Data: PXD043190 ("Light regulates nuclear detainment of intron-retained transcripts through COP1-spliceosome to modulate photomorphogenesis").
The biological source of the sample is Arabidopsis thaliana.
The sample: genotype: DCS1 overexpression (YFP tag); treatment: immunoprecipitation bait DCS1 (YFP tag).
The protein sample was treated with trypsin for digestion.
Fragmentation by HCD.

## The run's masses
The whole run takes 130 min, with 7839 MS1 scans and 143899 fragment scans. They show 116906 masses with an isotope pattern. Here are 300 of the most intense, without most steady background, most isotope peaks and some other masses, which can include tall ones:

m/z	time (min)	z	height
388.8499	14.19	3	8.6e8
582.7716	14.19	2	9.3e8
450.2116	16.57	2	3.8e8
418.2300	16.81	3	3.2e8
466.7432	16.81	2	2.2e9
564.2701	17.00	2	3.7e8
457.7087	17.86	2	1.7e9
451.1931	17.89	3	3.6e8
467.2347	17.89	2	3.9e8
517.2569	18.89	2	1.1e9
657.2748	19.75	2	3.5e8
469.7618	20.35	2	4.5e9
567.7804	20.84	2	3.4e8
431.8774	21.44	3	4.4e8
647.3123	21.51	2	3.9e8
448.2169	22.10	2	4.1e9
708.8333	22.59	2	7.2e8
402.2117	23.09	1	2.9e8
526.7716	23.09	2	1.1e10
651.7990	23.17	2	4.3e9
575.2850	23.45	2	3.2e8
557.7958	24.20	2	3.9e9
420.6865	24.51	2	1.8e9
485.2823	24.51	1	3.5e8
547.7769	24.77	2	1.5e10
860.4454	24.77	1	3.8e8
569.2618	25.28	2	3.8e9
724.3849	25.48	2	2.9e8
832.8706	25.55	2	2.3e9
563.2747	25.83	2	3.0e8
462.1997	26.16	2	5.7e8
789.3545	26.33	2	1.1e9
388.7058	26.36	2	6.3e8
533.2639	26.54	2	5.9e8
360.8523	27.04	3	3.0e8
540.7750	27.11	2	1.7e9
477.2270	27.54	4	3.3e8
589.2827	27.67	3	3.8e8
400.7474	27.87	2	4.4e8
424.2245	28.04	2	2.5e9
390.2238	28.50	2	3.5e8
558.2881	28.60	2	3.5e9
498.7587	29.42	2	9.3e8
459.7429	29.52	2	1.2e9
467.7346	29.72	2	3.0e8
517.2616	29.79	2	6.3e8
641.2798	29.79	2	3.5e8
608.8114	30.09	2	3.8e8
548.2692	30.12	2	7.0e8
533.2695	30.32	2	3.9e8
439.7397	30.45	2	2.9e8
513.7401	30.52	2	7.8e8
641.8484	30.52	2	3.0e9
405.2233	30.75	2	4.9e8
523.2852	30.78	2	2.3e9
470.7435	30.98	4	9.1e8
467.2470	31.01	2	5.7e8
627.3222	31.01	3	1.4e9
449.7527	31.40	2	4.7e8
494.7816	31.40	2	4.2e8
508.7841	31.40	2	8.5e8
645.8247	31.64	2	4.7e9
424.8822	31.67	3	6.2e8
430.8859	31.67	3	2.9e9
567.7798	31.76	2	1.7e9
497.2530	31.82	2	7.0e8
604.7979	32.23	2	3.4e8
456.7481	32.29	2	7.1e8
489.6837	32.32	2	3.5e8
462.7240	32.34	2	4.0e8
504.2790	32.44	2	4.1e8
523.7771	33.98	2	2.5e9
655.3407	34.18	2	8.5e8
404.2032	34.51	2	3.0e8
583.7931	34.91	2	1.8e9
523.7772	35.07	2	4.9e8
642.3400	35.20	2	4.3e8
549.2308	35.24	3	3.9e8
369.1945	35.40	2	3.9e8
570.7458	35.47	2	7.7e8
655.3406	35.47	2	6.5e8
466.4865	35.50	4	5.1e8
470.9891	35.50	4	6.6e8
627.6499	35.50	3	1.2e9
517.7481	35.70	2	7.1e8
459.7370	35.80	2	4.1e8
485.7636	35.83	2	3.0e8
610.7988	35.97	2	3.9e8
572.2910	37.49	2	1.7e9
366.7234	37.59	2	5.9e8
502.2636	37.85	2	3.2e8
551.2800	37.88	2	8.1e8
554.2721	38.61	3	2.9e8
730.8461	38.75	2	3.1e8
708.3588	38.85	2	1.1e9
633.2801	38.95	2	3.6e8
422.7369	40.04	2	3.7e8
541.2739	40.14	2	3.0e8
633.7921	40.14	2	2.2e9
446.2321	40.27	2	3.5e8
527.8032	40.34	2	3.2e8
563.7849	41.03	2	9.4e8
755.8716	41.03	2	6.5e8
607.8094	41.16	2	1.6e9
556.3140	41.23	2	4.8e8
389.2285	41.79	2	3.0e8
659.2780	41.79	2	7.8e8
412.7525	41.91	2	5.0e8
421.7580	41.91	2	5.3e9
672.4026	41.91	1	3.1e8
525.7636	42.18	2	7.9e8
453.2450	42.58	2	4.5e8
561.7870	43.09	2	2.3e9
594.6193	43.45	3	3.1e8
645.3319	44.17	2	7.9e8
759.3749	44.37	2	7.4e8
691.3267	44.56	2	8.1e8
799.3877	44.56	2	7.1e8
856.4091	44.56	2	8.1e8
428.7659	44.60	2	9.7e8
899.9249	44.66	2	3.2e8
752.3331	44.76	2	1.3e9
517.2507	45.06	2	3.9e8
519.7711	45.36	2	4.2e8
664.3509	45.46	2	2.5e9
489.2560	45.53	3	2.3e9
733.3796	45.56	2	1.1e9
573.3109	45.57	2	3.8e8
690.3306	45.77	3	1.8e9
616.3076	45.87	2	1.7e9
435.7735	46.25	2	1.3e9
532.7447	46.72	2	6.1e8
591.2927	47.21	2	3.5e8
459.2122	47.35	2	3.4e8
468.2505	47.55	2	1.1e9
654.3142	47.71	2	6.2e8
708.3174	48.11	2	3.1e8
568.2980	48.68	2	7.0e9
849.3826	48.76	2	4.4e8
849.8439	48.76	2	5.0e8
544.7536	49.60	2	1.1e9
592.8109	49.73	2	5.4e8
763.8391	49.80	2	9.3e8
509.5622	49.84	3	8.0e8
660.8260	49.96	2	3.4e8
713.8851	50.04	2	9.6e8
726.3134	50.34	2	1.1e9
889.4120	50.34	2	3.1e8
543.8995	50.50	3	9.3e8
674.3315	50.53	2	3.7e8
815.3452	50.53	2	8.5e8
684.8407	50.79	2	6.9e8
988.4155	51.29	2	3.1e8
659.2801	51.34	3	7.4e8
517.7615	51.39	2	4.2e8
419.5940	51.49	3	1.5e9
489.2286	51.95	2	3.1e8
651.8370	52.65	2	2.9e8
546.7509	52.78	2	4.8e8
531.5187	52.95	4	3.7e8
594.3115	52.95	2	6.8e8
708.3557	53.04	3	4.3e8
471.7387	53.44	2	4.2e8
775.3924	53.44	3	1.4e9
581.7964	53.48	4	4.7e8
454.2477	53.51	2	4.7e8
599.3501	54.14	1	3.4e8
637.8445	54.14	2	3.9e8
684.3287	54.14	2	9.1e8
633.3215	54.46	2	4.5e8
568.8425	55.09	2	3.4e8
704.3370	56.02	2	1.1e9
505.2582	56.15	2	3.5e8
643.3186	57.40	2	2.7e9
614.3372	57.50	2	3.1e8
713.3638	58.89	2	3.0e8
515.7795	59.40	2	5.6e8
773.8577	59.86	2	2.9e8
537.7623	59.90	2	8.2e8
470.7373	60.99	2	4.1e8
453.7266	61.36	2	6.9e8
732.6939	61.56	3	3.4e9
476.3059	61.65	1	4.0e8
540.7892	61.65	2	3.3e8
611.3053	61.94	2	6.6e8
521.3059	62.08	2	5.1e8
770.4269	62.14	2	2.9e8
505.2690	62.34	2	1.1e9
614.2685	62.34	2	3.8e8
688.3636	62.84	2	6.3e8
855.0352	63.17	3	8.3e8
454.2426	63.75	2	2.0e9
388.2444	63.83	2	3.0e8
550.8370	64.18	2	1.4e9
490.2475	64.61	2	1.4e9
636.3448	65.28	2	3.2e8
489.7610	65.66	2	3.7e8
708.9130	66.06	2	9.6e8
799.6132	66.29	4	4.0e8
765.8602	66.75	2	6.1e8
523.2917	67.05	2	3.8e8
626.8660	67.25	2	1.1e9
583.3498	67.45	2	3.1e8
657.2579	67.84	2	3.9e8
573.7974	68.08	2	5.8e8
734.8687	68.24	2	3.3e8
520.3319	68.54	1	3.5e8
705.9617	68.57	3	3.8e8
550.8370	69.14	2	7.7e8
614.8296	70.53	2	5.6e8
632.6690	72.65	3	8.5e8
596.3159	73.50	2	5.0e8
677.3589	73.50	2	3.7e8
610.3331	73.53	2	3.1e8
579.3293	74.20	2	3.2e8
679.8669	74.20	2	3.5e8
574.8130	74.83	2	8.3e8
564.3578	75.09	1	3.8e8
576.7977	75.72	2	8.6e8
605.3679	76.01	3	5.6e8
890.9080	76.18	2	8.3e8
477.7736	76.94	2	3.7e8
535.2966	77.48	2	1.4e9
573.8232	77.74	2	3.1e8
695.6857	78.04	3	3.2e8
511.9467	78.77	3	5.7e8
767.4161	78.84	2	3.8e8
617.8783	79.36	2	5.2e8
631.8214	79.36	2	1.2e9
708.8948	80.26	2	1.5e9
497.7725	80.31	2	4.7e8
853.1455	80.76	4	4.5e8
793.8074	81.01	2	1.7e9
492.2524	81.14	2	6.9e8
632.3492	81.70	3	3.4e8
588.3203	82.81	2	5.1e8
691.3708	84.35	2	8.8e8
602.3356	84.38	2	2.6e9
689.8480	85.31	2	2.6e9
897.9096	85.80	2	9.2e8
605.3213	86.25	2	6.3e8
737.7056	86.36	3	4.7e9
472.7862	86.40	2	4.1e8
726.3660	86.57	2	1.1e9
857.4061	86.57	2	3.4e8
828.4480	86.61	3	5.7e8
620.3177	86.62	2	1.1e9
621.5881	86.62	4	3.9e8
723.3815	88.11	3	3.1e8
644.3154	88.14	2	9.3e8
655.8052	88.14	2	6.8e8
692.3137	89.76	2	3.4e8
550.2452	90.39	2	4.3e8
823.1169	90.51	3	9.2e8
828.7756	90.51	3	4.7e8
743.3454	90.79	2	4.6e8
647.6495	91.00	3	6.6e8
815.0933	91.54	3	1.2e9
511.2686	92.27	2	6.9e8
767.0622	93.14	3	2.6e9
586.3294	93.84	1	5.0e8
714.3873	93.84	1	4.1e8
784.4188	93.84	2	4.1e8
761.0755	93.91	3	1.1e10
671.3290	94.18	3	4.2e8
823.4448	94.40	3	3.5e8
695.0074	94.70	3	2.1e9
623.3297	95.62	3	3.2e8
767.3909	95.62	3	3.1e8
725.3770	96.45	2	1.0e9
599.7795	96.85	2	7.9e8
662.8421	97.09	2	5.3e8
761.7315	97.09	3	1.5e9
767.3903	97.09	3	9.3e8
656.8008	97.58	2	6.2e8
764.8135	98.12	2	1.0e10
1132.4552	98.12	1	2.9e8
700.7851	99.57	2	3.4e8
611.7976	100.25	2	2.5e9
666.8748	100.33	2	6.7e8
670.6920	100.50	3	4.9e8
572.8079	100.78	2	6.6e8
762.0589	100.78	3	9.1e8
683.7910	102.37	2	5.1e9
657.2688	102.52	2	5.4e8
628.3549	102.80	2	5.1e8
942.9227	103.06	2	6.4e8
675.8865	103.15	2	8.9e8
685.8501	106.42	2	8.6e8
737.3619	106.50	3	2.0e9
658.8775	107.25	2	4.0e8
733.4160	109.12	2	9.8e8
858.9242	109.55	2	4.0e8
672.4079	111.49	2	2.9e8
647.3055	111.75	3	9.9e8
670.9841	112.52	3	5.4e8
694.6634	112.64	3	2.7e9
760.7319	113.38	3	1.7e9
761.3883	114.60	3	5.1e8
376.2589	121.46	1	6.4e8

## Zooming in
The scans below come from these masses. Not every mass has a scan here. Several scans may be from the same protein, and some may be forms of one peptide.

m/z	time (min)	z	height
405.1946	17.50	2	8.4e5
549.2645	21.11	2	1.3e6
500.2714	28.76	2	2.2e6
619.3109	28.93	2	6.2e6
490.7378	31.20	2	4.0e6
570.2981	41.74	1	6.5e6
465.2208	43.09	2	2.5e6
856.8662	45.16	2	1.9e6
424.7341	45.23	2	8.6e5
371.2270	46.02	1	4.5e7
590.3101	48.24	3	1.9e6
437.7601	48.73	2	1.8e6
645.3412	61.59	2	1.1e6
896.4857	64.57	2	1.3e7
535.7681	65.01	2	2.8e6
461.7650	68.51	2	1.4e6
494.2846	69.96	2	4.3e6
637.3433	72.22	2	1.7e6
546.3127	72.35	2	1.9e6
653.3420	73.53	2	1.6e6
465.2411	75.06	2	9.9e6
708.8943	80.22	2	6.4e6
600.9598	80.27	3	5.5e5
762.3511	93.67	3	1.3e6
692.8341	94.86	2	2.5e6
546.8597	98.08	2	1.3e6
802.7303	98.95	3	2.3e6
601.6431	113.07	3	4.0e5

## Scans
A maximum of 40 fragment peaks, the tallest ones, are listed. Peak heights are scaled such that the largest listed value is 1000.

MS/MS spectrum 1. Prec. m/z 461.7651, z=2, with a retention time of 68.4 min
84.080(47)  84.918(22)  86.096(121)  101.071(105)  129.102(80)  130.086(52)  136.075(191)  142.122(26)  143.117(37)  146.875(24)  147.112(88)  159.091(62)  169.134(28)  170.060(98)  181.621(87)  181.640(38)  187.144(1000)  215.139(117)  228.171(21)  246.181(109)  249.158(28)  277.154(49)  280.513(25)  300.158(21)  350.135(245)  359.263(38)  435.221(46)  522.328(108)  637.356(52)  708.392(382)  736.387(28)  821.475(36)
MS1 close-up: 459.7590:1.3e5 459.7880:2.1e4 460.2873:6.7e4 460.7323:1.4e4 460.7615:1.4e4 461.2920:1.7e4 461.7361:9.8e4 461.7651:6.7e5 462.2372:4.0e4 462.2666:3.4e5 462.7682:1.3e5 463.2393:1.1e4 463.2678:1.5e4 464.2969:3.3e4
Fragment annotation: 147.112: y1, 246.181: y2, 359.263: y3, 522.328: y4, 637.356: y5, 708.392: y6, 821.475: y7, 215.139: b2, 129.102: y1-H2O, 130.086: y1-NH3, 228.171: y2-H2O, 187.144: a2, 249.158: internal YL-CO, 277.154: internal YL, 350.135: internal ADY, 84.080: Imm-K-NH3, 86.096: Imm-L/I, 136.075: Imm-Y
Proposed sequence: TLADYLVK
Estimated probability: 0.99
Competing matches: none in contention
Protein: Argininosuccinate lyase, chloroplastic (At5g10920, Q9LEU8)

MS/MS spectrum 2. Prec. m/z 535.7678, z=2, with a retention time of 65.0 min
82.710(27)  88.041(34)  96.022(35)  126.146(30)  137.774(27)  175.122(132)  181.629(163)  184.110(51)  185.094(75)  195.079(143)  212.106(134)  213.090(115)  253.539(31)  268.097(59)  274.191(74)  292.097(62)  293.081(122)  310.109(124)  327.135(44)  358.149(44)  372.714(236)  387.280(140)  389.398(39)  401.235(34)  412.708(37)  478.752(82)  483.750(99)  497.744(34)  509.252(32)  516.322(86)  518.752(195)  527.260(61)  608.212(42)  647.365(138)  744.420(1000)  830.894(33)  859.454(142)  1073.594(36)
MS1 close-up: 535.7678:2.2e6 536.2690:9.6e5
Fragment annotation: 175.122: y1, 274.191: y2, 387.280: y3, 516.322: y4, 647.365: y5, 744.420: y6, 372.714: y6++, 859.454: y7, 478.752: y8++, 212.106: b2, 327.135: b3, 195.079: b2-NH3, 310.109: b3-NH3, 184.110: a2, 527.260: precursor-NH3++, 185.094: internal PD-CO, 213.090: internal PD, 358.149: internal PME, 88.041: Imm-D
Proposed sequence: NPDPMELVR
Estimated probability: 0.99
Competing matches: none in contention
Protein: Argininosuccinate lyase, chloroplastic (At5g10920, Q9LEU8)

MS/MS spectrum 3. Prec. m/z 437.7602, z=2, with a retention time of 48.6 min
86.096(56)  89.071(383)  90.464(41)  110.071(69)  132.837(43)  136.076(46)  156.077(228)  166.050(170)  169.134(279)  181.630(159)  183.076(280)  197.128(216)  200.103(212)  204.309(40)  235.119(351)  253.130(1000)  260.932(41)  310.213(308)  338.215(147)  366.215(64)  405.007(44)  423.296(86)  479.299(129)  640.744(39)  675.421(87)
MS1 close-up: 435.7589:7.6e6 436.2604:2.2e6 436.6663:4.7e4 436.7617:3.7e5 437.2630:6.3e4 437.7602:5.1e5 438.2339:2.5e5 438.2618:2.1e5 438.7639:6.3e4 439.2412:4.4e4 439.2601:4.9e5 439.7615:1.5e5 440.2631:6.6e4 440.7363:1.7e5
Fragment annotation: 156.077: y1, 253.130: y2, 366.215: y3, 479.299: y4, 675.421: y6, 338.215: y6++, 200.103: b2, 235.119: y2-H2O, 183.076: b2-NH3, 169.134: internal PV-CO, 197.128: internal PV, 310.213: internal PVL, 423.296: internal PVLL, 86.096: Imm-L/I, 110.071: Imm-H
Proposed sequence: AQPVLLPH
Estimated probability: 0.99
Competing matches: none in contention
Protein: Argininosuccinate lyase, chloroplastic (At5g10920, Q9LEU8)

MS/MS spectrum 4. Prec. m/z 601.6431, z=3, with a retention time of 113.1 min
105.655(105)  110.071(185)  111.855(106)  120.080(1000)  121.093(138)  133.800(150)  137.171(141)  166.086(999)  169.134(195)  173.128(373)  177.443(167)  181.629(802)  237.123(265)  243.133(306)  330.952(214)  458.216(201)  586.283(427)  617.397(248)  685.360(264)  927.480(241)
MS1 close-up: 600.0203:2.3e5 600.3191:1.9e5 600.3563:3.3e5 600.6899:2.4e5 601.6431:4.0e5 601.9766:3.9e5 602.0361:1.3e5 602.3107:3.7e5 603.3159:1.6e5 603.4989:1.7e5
Fragment annotation: 166.086: y1, 237.123: y2, 586.283: b5, 685.360: b6, 927.480: b8, 173.128: a2, 243.133: internal LE, 120.080: Imm-F
Proposed sequence: TVEQQVLESNPVLEAF
Estimated probability: 0.90
Competing matches: none in contention
Protein: Myosin-17 (XI-K, F4K5J1) (or a close relative)

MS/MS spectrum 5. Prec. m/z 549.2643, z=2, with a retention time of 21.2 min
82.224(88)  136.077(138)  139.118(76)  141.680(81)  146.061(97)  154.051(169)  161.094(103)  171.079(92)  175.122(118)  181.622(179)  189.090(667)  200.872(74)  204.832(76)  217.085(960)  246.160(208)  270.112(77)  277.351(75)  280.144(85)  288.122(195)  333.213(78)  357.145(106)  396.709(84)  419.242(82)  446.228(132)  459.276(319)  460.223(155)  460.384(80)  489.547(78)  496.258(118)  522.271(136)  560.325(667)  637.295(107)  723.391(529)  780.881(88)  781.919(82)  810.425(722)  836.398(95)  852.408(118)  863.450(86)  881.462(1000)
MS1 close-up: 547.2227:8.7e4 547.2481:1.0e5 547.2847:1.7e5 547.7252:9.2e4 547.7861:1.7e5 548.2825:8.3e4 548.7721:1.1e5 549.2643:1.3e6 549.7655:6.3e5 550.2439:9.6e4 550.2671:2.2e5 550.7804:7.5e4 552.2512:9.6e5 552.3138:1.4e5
Fragment annotation: 175.122: y1, 459.276: y4, 560.325: y5, 723.391: y6, 810.425: y7, 881.462: y8, 217.085: b2, 288.122: b3, 396.709: y7-H2O++, 863.450: y8-H2O, 270.112: b3-H2O, 357.145: b4-H2O, 189.090: a2, 136.077: Imm-Y
Proposed sequence: SEASYTGVQR
Estimated probability: 0.99
Competing matches: none in contention
Protein: Probable galacturonosyltransferase 7 (GAUT7, Q9ZVI7)

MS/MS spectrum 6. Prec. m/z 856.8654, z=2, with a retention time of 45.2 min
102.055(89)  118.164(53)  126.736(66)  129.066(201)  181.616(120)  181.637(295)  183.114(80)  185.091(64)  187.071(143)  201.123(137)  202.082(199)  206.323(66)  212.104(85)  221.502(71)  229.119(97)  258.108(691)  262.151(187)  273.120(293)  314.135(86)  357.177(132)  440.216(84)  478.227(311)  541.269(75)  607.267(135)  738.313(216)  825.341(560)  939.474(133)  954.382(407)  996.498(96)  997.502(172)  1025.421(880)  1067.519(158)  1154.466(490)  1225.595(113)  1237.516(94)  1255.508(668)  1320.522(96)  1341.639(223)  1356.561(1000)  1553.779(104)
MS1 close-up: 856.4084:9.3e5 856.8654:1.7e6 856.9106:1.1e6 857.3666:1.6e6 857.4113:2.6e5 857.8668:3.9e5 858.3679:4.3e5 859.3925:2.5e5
Fragment annotation: 262.151: y2, 478.227: y4, 607.267: y5, 738.313: y6, 825.341: y7, 954.382: y8, 1025.421: y9, 1154.466: y10, 1255.508: y11, 1356.561: y12, 129.066: b2, 258.108: b3, 357.177: b4, 440.216: b5-H2O, 183.114: internal VT-H2O, 187.071: internal GE, 201.123: internal VT, 229.119: internal EV, 102.055: Imm-E
Proposed sequence: AGEVTTEAESMESESR
Estimated probability: 0.99
Competing matches: none in contention
Protein: hypothetical protein (At3g04470, A0A384KM82)

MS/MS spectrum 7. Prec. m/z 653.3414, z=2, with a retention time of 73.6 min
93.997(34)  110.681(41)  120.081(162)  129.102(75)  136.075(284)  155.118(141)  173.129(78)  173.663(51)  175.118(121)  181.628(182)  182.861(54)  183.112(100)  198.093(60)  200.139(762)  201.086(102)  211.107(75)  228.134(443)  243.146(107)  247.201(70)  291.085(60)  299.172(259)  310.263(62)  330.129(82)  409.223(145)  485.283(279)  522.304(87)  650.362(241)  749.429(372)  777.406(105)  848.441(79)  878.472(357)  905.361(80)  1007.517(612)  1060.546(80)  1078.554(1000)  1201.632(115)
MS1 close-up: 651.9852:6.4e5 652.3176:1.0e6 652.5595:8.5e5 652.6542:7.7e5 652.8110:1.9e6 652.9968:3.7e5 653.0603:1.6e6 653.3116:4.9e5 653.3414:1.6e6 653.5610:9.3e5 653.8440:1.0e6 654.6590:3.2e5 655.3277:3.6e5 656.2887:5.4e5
Fragment annotation: 175.118: y1, 409.223: y3, 522.304: y4, 650.362: y5, 749.429: y6, 878.472: y7, 1007.517: y8, 1078.554: y9, 228.134: b2, 299.172: b3, 1060.546: y9-H2O, 211.107: b2-NH3, 200.139: a2, 201.086: internal AE, 330.129: internal AEE, 136.075: Imm-Y
Proposed sequence: NLAEEVQIAYR
Estimated probability: 0.99
Competing matches: none in contention
Protein: phosphoenolpyruvate carboxylase (AT9943_LOCUS9249, A0A7G2EJX0) (or a close relative)

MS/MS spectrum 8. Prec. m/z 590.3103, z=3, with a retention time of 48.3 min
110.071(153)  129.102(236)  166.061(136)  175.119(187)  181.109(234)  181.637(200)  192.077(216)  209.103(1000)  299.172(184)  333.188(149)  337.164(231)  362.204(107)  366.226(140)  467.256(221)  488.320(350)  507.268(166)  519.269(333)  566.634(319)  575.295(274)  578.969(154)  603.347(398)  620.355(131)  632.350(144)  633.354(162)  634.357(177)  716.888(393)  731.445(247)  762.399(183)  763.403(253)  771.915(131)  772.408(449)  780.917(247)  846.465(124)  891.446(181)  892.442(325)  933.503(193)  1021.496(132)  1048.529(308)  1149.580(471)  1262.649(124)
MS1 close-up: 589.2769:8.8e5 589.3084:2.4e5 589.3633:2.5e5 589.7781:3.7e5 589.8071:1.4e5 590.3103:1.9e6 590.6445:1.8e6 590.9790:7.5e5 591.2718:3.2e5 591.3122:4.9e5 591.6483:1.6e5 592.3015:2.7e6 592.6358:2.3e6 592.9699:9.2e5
Fragment annotation: 175.119: y1, 488.320: y4, 603.347: y5, 731.445: y6, 366.226: y6++, 846.465: y7, 933.503: y8, 467.256: y8++, 1048.529: y9, 1149.580: y10, 575.295: y10++, 1262.649: y11, 716.888: y13++, 780.917: y14++, 566.634: y15+++, 209.103: b2, 337.164: b3, 507.268: b5, 620.355: b6, 771.915: y14-H2O++, 772.408: y14-NH3++, 181.109: a2, 299.172: internal QGL, 110.071: Imm-H
Proposed sequence: AHQGLITDSDKDSILR
Estimated probability: 0.99
Competing matches: none in contention
Protein: Argininosuccinate lyase, chloroplastic (At5g10920, Q9LEU8)

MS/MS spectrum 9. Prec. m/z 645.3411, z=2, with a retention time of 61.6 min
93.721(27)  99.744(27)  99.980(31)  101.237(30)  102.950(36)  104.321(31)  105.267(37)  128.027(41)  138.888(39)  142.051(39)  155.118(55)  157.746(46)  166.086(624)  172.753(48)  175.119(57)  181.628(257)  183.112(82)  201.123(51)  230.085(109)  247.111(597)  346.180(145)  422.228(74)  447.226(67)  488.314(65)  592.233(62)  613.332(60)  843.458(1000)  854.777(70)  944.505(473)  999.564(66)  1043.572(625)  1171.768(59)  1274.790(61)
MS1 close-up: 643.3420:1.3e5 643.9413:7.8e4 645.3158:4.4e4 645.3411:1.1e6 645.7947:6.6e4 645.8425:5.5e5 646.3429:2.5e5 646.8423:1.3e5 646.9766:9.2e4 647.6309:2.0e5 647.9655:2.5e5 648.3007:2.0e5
Fragment annotation: 175.119: y1, 488.314: y4, 843.458: y7, 422.228: y7++, 944.505: y8, 1043.572: y9, 247.111: b2, 346.180: b3, 447.226: b4, 183.112: b2-CH4SO, 201.123: internal VT
Proposed sequence: VM[+15.9949]VTPEEVITR
Estimated probability: 0.99
Competing matches: none in contention
Protein: Myosin-17 (XI-K, F4K5J1)

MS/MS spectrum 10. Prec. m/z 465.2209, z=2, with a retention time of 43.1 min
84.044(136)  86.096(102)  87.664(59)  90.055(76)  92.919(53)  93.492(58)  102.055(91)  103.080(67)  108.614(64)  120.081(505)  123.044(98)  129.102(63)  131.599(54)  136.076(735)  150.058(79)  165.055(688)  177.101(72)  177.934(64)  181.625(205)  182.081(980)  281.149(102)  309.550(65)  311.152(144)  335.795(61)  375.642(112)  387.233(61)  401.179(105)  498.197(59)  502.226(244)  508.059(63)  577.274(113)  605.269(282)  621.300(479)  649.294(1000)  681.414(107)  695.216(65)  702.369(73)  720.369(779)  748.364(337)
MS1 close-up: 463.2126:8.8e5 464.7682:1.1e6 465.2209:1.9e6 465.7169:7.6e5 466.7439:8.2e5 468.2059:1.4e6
Fragment annotation: 182.081: y1, 281.149: y2, 401.179: b3, 502.226: b4, 649.294: b5, 748.364: b6, 102.055: a1, 621.300: a5, 720.369: a6, 84.044: Imm-E-H2O, 120.081: Imm-F, 136.076: Imm-Y
Proposed sequence: ERDTFVY
Estimated probability: 0.90
Competing matches: none in contention
Protein: phosphoenolpyruvate carboxylase (AT9943_LOCUS9249, A0A7G2EJX0)

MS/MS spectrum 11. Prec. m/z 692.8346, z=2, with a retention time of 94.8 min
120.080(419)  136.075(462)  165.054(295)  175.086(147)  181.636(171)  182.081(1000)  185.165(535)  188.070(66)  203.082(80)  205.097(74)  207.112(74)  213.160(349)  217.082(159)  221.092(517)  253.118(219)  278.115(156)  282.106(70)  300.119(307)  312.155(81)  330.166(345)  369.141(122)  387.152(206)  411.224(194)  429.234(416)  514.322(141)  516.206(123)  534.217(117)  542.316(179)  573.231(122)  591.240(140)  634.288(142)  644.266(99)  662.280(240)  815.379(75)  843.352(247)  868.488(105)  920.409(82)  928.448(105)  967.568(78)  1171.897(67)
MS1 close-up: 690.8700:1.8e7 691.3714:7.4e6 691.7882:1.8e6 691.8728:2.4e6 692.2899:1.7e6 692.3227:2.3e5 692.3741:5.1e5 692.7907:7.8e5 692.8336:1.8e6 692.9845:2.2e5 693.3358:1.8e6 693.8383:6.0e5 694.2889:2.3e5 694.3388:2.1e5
Fragment annotation: 182.081: y1, 253.118: y2, 843.352: y8, 213.160: b2, 429.234: b4, 542.316: b5, 411.224: b4-H2O, 185.165: a2, 514.322: a5, 205.097: internal FG, 217.082: internal SE, 282.106: internal PSD-H2O, 300.119: internal PSD, 312.155: internal ISE-H2O, 330.166: internal ISE, 387.152: internal PSDS, 534.217: internal PSDSF, 591.240: internal PSDSFG, 120.080: Imm-F, 136.075: Imm-Y
Proposed sequence: VISELPSDSFGAY
Estimated probability: 0.99
Competing matches: none in contention
Protein: phosphoenolpyruvate carboxylase (AT9943_LOCUS9249, A0A7G2EJX0)

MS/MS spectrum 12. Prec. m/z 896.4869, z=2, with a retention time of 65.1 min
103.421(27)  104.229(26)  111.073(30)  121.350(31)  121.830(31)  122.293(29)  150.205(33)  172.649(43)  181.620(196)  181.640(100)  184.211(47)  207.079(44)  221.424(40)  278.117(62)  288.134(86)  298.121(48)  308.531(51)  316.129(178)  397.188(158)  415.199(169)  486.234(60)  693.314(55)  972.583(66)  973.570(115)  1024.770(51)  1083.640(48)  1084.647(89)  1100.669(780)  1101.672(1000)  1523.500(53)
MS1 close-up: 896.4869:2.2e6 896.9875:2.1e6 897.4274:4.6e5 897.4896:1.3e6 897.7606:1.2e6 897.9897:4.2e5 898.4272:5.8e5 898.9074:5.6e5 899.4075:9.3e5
Fragment annotation: none made
Proposed sequence: no reliable match

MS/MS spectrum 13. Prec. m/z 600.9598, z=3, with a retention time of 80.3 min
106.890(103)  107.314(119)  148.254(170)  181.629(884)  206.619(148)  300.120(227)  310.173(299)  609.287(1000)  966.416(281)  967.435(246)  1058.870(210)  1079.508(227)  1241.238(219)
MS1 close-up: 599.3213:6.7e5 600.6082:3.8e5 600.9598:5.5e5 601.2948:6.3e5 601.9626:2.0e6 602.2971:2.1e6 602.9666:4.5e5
Fragment annotation: 310.173: y2, 609.287: y5, 966.416: b8, 1079.508: b9, 300.120: internal PSD
Proposed sequence: YKDEADPFLIPSDYK
Estimated probability: 0.90
Competing matches: none in contention
Protein: hypothetical protein (At3g04470, A0A384KM82)

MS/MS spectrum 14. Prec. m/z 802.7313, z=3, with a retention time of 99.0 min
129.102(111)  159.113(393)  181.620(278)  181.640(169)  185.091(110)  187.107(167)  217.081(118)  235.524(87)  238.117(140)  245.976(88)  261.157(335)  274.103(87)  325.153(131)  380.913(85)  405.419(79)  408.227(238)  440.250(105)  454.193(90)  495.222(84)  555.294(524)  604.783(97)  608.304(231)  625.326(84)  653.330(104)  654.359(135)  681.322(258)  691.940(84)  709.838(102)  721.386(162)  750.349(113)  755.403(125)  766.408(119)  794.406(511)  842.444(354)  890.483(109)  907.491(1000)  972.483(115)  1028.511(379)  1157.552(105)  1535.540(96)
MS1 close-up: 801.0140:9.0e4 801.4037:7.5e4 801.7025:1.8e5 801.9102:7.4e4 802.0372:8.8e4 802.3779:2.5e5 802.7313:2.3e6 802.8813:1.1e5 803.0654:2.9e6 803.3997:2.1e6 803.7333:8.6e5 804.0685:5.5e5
Fragment annotation: 261.157: y2, 408.227: y3, 555.294: y4, 654.359: y5, 755.403: y6, 842.444: y7, 1028.511: y9, 1157.552: y10, 750.349: y14++, 187.107: b2, 681.322: b6, 794.406: b7, 907.491: b8, 625.326: b12++, 129.102: y1-H2O, 159.113: a2, 653.330: a6, 766.408: a7, 185.091: internal PS, 217.081: internal SE, 274.103: internal SEG, 495.222: internal LDEH
Proposed sequence: SVLDEHLIPSASEGESTVFFNK
Estimated probability: 0.99
Competing matches: none in contention
Protein: phosphoenolpyruvate carboxylase (AT9943_LOCUS9249, A0A7G2EJX0)

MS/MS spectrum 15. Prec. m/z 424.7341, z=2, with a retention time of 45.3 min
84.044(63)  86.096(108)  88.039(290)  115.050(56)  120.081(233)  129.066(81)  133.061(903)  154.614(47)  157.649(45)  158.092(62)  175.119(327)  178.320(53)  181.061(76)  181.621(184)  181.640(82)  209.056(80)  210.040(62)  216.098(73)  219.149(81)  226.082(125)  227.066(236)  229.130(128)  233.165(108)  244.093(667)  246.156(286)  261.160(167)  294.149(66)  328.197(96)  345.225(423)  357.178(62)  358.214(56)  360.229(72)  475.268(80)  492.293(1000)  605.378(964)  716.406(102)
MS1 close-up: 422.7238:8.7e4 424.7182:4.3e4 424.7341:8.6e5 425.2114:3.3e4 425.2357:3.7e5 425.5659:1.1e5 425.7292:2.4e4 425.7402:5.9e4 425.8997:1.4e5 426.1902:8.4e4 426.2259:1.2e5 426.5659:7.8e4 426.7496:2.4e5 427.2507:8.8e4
Fragment annotation: 175.119: y1, 246.156: y2, 345.225: y3, 492.293: y4, 605.378: y5, 244.093: b2, 357.178: b3, 158.092: y1-NH3, 229.130: y2-NH3, 328.197: y3-NH3, 475.268: y4-NH3, 716.406: y6-NH3, 226.082: b2-H2O, 227.066: b2-NH3, 88.039: a1, 216.098: a2, 233.165: internal LF-CO, 261.160: internal LF, 360.229: internal LFV, 84.044: Imm-Q-NH3, 86.096: Imm-L/I, 120.081: Imm-F
Proposed sequence: DQLFVAR
Estimated probability: 0.99
Competing matches: none in contention
Protein: Probable galacturonosyltransferase 7 (GAUT7, Q9ZVI7)

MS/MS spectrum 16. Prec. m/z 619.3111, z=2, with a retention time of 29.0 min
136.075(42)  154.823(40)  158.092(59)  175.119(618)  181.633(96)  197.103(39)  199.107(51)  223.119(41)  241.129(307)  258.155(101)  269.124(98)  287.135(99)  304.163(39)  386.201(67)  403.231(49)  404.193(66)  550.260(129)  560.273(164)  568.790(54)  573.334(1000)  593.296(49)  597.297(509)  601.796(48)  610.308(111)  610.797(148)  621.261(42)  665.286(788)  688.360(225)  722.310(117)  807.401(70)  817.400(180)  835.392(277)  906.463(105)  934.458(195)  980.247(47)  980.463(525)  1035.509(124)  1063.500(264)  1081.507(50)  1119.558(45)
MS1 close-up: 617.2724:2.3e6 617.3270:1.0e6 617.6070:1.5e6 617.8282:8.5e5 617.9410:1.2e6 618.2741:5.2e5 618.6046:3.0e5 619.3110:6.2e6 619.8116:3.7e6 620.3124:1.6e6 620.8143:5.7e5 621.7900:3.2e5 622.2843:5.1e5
Fragment annotation: 175.119: y1, 304.163: y2, 403.231: y3, 573.334: y5, 688.360: y6, 817.400: y7, 980.463: y8, 568.790: y9++, 258.155: b2, 550.260: b4, 665.286: b5, 722.310: b6, 835.392: b7, 934.458: b8, 1063.500: b9, 158.092: y1-NH3, 287.135: y2-NH3, 386.201: y3-NH3, 560.273: y9-NH3++, 241.129: b2-NH3, 404.193: b3-NH3, 807.401: a7, 906.463: a8, 1035.509: a9, 610.308: precursor-H2O++, 610.797: precursor-NH3++, 136.075: Imm-Y
Proposed sequence: TRYEDGLVER
Estimated probability: 0.99
Competing matches: none in contention
Protein: Beta-carotene isomerase D27-like C-terminal domain-containing protein (C24_LOCUS5358, A0A5S9WS17)

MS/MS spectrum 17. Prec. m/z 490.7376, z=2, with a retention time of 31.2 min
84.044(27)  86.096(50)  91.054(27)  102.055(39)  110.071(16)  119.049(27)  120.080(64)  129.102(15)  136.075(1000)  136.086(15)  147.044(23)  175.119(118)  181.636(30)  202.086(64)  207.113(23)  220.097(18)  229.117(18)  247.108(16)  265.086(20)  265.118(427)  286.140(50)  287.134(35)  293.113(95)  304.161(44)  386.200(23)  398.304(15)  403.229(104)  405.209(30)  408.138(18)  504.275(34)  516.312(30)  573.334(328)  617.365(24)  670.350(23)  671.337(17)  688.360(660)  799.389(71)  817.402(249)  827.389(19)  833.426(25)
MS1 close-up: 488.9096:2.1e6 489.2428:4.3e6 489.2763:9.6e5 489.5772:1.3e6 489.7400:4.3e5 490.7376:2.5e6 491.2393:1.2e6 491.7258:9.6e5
Relative to scan 16, the neutral mass is about 257.15 Da lighter. Shared peaks include scan 16's y1, y2, y3, y5, y6 and y7. Shifted by that mass: scan 16's b4 to 293.113 (b2 here), b5 to 408.138 (b3 here).
Fragment annotation: 175.119: y1, 304.161: y2, 403.229: y3, 516.312: y4, 573.334: y5, 688.360: y6, 817.402: y7, 293.113: b2, 408.138: b3, 287.134: y2-NH3, 386.200: y3-NH3, 670.350: y6-H2O, 671.337: y6-NH3, 799.389: y7-H2O, 265.118: a2, 229.117: internal VE, 286.140: internal DGL, 84.044: Imm-E-H2O, 86.096: Imm-L/I, 102.055: Imm-E, 136.075: Imm-Y
Proposed sequence: YEDGLVER
Estimated probability: 0.99
Competing matches: none in contention
Protein: Beta-carotene isomerase D27-like C-terminal domain-containing protein (C24_LOCUS5358, A0A5S9WS17)

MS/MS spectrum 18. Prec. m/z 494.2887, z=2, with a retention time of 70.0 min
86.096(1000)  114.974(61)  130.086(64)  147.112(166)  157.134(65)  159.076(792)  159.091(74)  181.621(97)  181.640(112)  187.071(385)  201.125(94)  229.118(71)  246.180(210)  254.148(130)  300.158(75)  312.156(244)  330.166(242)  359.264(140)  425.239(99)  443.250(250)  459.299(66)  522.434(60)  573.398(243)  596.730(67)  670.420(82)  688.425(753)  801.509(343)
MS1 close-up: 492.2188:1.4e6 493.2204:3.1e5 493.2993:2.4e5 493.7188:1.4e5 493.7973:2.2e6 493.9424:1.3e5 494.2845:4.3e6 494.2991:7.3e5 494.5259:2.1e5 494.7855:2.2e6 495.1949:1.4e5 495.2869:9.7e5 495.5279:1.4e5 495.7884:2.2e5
Fragment annotation: 147.112: y1, 246.180: y2, 359.264: y3, 573.398: y5, 688.425: y6, 801.509: y7, 187.071: b2, 300.158: b3, 130.086: y1-NH3, 670.420: y6-H2O, 159.076: a2, 201.125: internal ID-CO, 229.118: internal ID, 312.156: internal IDT-H2O, 330.166: internal IDT, 443.250: internal IDTI, 86.096: Imm-L/I
Proposed sequence: DAIDTIIVK
Estimated probability: 0.99
Competing matches: none in contention
Protein: Argininosuccinate lyase, chloroplastic (At5g10920, Q9LEU8)

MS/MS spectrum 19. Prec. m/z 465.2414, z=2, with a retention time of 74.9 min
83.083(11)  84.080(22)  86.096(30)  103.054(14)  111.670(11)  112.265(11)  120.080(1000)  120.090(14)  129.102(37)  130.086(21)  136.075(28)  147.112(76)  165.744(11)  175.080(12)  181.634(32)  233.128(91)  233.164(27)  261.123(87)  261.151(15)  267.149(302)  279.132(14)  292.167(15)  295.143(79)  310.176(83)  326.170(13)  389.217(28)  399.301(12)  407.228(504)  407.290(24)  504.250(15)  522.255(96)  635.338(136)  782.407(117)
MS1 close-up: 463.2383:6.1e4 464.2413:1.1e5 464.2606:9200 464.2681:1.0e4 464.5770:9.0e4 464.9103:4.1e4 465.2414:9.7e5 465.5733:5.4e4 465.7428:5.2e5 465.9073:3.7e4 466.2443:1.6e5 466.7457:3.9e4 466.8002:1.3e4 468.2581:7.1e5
Fragment annotation: 147.112: y1, 310.176: y2, 407.228: y3, 522.255: y4, 635.338: y5, 782.407: y6, 295.143: b2, 129.102: y1-H2O, 130.086: y1-NH3, 292.167: y2-H2O, 389.217: y3-H2O, 267.149: a2, 233.128: internal PY-CO, 261.123: internal PY, 326.170: internal IDP, 84.080: Imm-K-NH3, 86.096: Imm-L/I, 120.080: Imm-F, 136.075: Imm-Y
Proposed sequence: FFIDPYK
Estimated probability: 0.99
Competing matches: none in contention
Protein: Putative H/ACA ribonucleoprotein complex subunit 1-like protein 1 (At3g03920, Q8VZT0)

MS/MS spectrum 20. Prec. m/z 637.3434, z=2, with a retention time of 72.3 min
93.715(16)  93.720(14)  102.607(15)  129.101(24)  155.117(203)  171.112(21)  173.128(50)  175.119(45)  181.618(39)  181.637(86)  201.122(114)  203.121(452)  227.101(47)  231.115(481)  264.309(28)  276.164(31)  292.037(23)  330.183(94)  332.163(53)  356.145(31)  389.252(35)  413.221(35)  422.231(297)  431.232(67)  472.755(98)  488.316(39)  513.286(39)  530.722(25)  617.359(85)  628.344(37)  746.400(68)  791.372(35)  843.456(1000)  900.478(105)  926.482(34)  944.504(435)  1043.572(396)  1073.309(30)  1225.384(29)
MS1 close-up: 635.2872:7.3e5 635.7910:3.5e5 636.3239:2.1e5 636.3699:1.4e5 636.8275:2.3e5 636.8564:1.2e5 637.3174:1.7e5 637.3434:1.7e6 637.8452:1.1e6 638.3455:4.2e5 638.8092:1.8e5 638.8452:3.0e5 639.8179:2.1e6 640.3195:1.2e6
Compared with scan 9, the neutral mass is about 16.00 Da lighter. Recurring here: that scan's y1, y4, y7, y7++, y8 and y9. Shifted by that mass: scan 9's b2 to 231.115, b3 to 330.183, b4 to 431.232.
Fragment annotation: 175.119: y1, 276.164: y2, 389.252: y3, 488.316: y4, 617.359: y5, 746.400: y6, 843.456: y7, 422.231: y7++, 944.504: y8, 472.755: y8++, 1043.572: y9, 231.115: b2, 330.183: b3, 431.232: b4, 513.286: y9-H2O++, 413.221: b4-H2O, 203.121: a2, 628.344: precursor-H2O++, 173.128: internal VT-CO, 201.122: internal VT, 227.101: internal PE, 332.163: internal MVT, 356.145: internal PEE
Proposed sequence: VMVTPEEVITR
Estimated probability: 0.99
Competing matches: none in contention
Protein: Myosin-17 (XI-K, F4K5J1)

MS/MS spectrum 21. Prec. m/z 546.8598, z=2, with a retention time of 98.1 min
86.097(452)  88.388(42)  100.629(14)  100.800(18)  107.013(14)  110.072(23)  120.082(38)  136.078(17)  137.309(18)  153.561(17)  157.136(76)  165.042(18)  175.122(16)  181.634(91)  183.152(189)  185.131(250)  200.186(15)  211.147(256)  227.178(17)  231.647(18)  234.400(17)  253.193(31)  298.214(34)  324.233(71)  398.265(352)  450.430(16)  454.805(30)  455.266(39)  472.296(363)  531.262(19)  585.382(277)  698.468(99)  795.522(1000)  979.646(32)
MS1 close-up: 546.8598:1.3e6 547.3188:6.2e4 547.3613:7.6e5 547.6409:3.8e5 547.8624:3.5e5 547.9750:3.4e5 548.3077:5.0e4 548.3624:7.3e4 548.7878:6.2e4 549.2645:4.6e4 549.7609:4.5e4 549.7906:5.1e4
Fragment annotation: 175.122: y1, 472.296: y4, 585.382: y5, 698.468: y6, 795.522: y7, 398.265: y7++, 454.805: y8++, 979.646: y9, 185.131: b2, 298.214: b3, 455.266: y4-NH3, 157.136: a2, 183.152: internal IP-CO, 211.147: internal IP, 227.178: internal II, 324.233: internal IPI, 86.097: Imm-L/I
Proposed sequence: LAIPIIPTVR
Estimated probability: 0.99
Competing matches: none in contention
Protein: hypothetical protein (At3g04470, A0A384KM82)

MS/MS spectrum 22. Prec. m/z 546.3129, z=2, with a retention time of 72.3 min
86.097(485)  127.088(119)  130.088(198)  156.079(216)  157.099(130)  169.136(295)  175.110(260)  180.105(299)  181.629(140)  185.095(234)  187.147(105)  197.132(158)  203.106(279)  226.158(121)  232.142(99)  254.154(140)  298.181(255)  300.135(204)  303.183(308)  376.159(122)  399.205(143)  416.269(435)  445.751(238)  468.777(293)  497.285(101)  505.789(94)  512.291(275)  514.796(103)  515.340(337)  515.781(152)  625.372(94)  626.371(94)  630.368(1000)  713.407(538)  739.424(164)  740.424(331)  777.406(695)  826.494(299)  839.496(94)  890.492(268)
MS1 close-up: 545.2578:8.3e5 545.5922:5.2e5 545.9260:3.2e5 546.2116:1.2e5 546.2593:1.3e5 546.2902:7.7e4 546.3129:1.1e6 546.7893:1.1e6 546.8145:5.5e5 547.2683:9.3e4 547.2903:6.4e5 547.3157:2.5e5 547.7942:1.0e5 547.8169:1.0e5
Fragment annotation: 156.079: y1, 300.135: y3, 399.205: y4, 512.291: y5, 625.372: y6, 739.424: y7, 157.099: b2, 254.154: b3, 226.158: a3, 86.097: Imm-L/I
Proposed sequence: VGPVNIIVGSH
Estimated probability: 0.99
Competing matches: none in contention
Protein: Myosin-17 (XI-K, F4K5J1)

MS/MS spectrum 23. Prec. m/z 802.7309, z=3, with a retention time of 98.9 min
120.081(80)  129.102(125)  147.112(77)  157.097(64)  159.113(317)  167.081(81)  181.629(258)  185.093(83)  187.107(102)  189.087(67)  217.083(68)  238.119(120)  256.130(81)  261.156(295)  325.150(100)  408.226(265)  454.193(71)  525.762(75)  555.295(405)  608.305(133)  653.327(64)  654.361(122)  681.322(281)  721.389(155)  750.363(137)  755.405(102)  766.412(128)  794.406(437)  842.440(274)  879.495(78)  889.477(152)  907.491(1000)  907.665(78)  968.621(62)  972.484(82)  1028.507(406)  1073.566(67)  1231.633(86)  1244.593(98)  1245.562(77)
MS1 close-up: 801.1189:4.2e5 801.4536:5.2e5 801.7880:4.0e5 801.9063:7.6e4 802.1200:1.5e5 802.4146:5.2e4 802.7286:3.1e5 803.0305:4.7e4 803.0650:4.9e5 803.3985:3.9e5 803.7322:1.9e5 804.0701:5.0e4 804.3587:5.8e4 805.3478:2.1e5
Same precursor as scan 14 and at about the same time. The peaks in common include scan 14's y2, y3, y4, y5, y6, y7, y9 and y14++.
Fragment annotation: 147.112: y1, 261.156: y2, 408.226: y3, 555.295: y4, 654.361: y5, 755.405: y6, 842.440: y7, 1028.507: y9, 1244.593: y11, 750.363: y14++, 187.107: b2, 681.322: b6, 794.406: b7, 907.491: b8, 129.102: y1-H2O, 889.477: b8-H2O, 1073.566: b10-H2O, 1231.633: b12-H2O, 159.113: a2, 653.327: a6, 766.412: a7, 879.495: a8, 157.097: internal PS-CO, 167.081: internal PS-H2O, 185.093: internal PS, 189.087: internal ST, 217.083: internal SE, 238.119: internal PSA-H2O, 256.130: internal PSA, 120.081: Imm-F
Proposed sequence: SVLDEHLIPSASEGESTVFFNK
Estimated probability: 0.99
Competing matches: none in contention
Protein: phosphoenolpyruvate carboxylase (AT9943_LOCUS9249, A0A7G2EJX0)

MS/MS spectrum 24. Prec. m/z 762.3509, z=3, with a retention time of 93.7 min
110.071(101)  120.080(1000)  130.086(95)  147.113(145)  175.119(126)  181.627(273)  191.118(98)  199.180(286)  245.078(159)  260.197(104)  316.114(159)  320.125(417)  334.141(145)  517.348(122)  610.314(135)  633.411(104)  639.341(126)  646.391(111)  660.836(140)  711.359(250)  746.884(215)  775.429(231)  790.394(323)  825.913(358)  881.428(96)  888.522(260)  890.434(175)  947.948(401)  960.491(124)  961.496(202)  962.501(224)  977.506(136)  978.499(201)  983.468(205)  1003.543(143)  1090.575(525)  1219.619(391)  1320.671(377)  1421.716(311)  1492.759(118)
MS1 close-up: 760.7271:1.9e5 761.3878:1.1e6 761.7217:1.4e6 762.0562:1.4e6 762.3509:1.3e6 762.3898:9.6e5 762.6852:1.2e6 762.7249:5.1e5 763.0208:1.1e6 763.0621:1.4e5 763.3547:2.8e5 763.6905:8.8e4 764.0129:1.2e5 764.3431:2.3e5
Fragment annotation: 175.119: y1, 517.348: y4, 646.391: y5, 775.429: y6, 888.522: y7, 1003.543: y8, 1090.575: y9, 1219.619: y10, 610.314: y10++, 1320.671: y11, 660.836: y11++, 1421.716: y12, 711.359: y12++, 1492.759: y13, 746.884: y13++, 790.394: y14++, 825.913: y15++, 890.434: y16++, 947.948: y17++, 983.468: y18++, 320.125: b3, 881.428: y16-H2O++, 245.078: internal DE, 316.114: internal ADE, 334.141: internal DFA, 120.080: Imm-F
Proposed sequence: GDFADEASATTESDIEETLKR
Estimated probability: 0.99
Competing matches: none in contention
Protein: phosphoenolpyruvate carboxylase (AT9943_LOCUS9249, A0A7G2EJX0)

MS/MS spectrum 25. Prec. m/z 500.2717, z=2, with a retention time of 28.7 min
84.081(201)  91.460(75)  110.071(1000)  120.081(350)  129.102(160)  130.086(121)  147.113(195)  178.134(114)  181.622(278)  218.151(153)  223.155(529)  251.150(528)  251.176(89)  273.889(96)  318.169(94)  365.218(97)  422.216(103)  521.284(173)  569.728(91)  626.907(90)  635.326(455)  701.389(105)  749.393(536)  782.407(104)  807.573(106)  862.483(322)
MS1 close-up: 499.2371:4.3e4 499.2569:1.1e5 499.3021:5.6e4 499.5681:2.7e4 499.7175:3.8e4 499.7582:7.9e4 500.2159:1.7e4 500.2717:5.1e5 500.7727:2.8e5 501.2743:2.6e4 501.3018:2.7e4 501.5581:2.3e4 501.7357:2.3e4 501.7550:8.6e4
Fragment annotation: 147.113: y1, 218.151: y2, 365.218: y3, 749.393: y7, 862.483: y8, 251.150: b2, 422.216: b4, 521.284: b5, 635.326: b6, 318.169: b6++, 782.407: b7, 129.102: y1-H2O, 130.086: y1-NH3, 223.155: a2, 84.081: Imm-K-NH3, 110.071: Imm-H, 120.081: Imm-F
Proposed sequence: HLGNVNFAK
Estimated probability: 0.99
Competing matches: none in contention
Protein: Myosin-17 (XI-K, F4K5J1)

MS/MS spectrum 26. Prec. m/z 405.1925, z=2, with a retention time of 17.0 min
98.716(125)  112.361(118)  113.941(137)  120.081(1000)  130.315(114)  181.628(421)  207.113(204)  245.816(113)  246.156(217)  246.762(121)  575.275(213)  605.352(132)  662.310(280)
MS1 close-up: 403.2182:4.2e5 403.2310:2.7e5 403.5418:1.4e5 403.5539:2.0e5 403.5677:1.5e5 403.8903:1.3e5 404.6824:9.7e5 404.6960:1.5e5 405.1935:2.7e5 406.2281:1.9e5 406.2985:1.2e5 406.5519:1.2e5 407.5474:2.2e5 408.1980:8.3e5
Fragment annotation: 246.156: y2, 575.275: y5, 662.310: y6, 207.113: a2, 120.081: Imm-F
Proposed sequence: FSEAEAR
Estimated probability: 0.75
Competing matches: none in contention
Protein: Myosin-17 (XI-K, F4K5J1) (or a close relative), if the peptide is right

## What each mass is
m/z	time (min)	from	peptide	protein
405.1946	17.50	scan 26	FSEAEAR (uncertain)	XI-K (or a close relative), if the peptide is right
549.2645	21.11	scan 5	SEASYTGVQR	GAUT7
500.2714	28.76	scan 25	HLGNVNFAK	XI-K
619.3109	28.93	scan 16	TRYEDGLVER	Beta-carotene isomerase D27-like C-terminal domain-containing protein (A0A5S9WS17)
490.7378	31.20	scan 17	YEDGLVER	Beta-carotene isomerase D27-like C-terminal domain-containing protein (A0A5S9WS17)
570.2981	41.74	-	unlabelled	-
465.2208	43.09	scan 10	ERDTFVY	phosphoenolpyruvate carboxylase (A0A7G2EJX0)
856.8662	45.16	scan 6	AGEVTTEAESMESESR	hypothetical protein (A0A384KM82)
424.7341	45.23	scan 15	DQLFVAR	GAUT7
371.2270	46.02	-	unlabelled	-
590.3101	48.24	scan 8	AHQGLITDSDKDSILR	At5g10920
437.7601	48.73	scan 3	AQPVLLPH	At5g10920
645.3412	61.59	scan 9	VM[+15.9949]VTPEEVITR	XI-K
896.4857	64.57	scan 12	unlabelled	-
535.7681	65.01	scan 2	NPDPMELVR	At5g10920
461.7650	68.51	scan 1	TLADYLVK	At5g10920
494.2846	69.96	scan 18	DAIDTIIVK	At5g10920
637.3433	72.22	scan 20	VMVTPEEVITR	XI-K
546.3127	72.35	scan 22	VGPVNIIVGSH	XI-K
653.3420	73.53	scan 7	NLAEEVQIAYR	phosphoenolpyruvate carboxylase (A0A7G2EJX0) (or a close relative)
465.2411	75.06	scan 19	FFIDPYK	At3g03920
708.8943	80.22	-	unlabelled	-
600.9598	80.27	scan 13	YKDEADPFLIPSDYK	hypothetical protein (A0A384KM82)
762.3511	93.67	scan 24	GDFADEASATTESDIEETLKR	phosphoenolpyruvate carboxylase (A0A7G2EJX0)
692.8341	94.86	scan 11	VISELPSDSFGAY	phosphoenolpyruvate carboxylase (A0A7G2EJX0)
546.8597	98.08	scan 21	LAIPIIPTVR	hypothetical protein (A0A384KM82)
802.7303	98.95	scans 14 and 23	SVLDEHLIPSASEGESTVFFNK	phosphoenolpyruvate carboxylase (A0A7G2EJX0)
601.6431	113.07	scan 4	TVEQQVLESNPVLEAF	XI-K (or a close relative)

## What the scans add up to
- Scans 1, 2, 3, 8 and 18: 5 peptides of Argininosuccinate lyase, chloroplastic (At5g10920, Q9LEU8). These scans cover residues 102-117, 179-187, 216-223, 341-349 and 425-432 of its 517 residues.
- Scans 4, 9, 20, 22 and 25: 4 peptides of Myosin-17 (XI-K, F4K5J1). These scans cover residues 2-12, 186-201, 328-336 and 376-386 of its 1531 residues. 1 of the peptides could also come from a close relative. Scan 26 may belong here too.
- Scans 5 and 15: 2 peptides of Probable galacturonosyltransferase 7 (GAUT7, Q9ZVI7). These scans cover residues 136-145 and 185-191 of its 619 residues.
- Scans 6, 13 and 21: 3 peptides of hypothetical protein (At3g04470, A0A384KM82). These scans cover residues 37-52, 514-523 and 582-596 of its 640 residues.
- Scans 7, 10, 11, 14, 23 and 24: 5 peptides of phosphoenolpyruvate carboxylase (AT9943_LOCUS9249, A0A7G2EJX0). These scans cover residues 106-116, 125-145, 513-525, 964-970 and 1063-1084 of its 1221 residues. 1 of the peptides could also come from a close relative.
- Scans 16 and 17: 2 peptides of Beta-carotene isomerase D27-like C-terminal domain-containing protein (C24_LOCUS5358, A0A5S9WS17). These scans cover residues 37-46 of its 250 residues.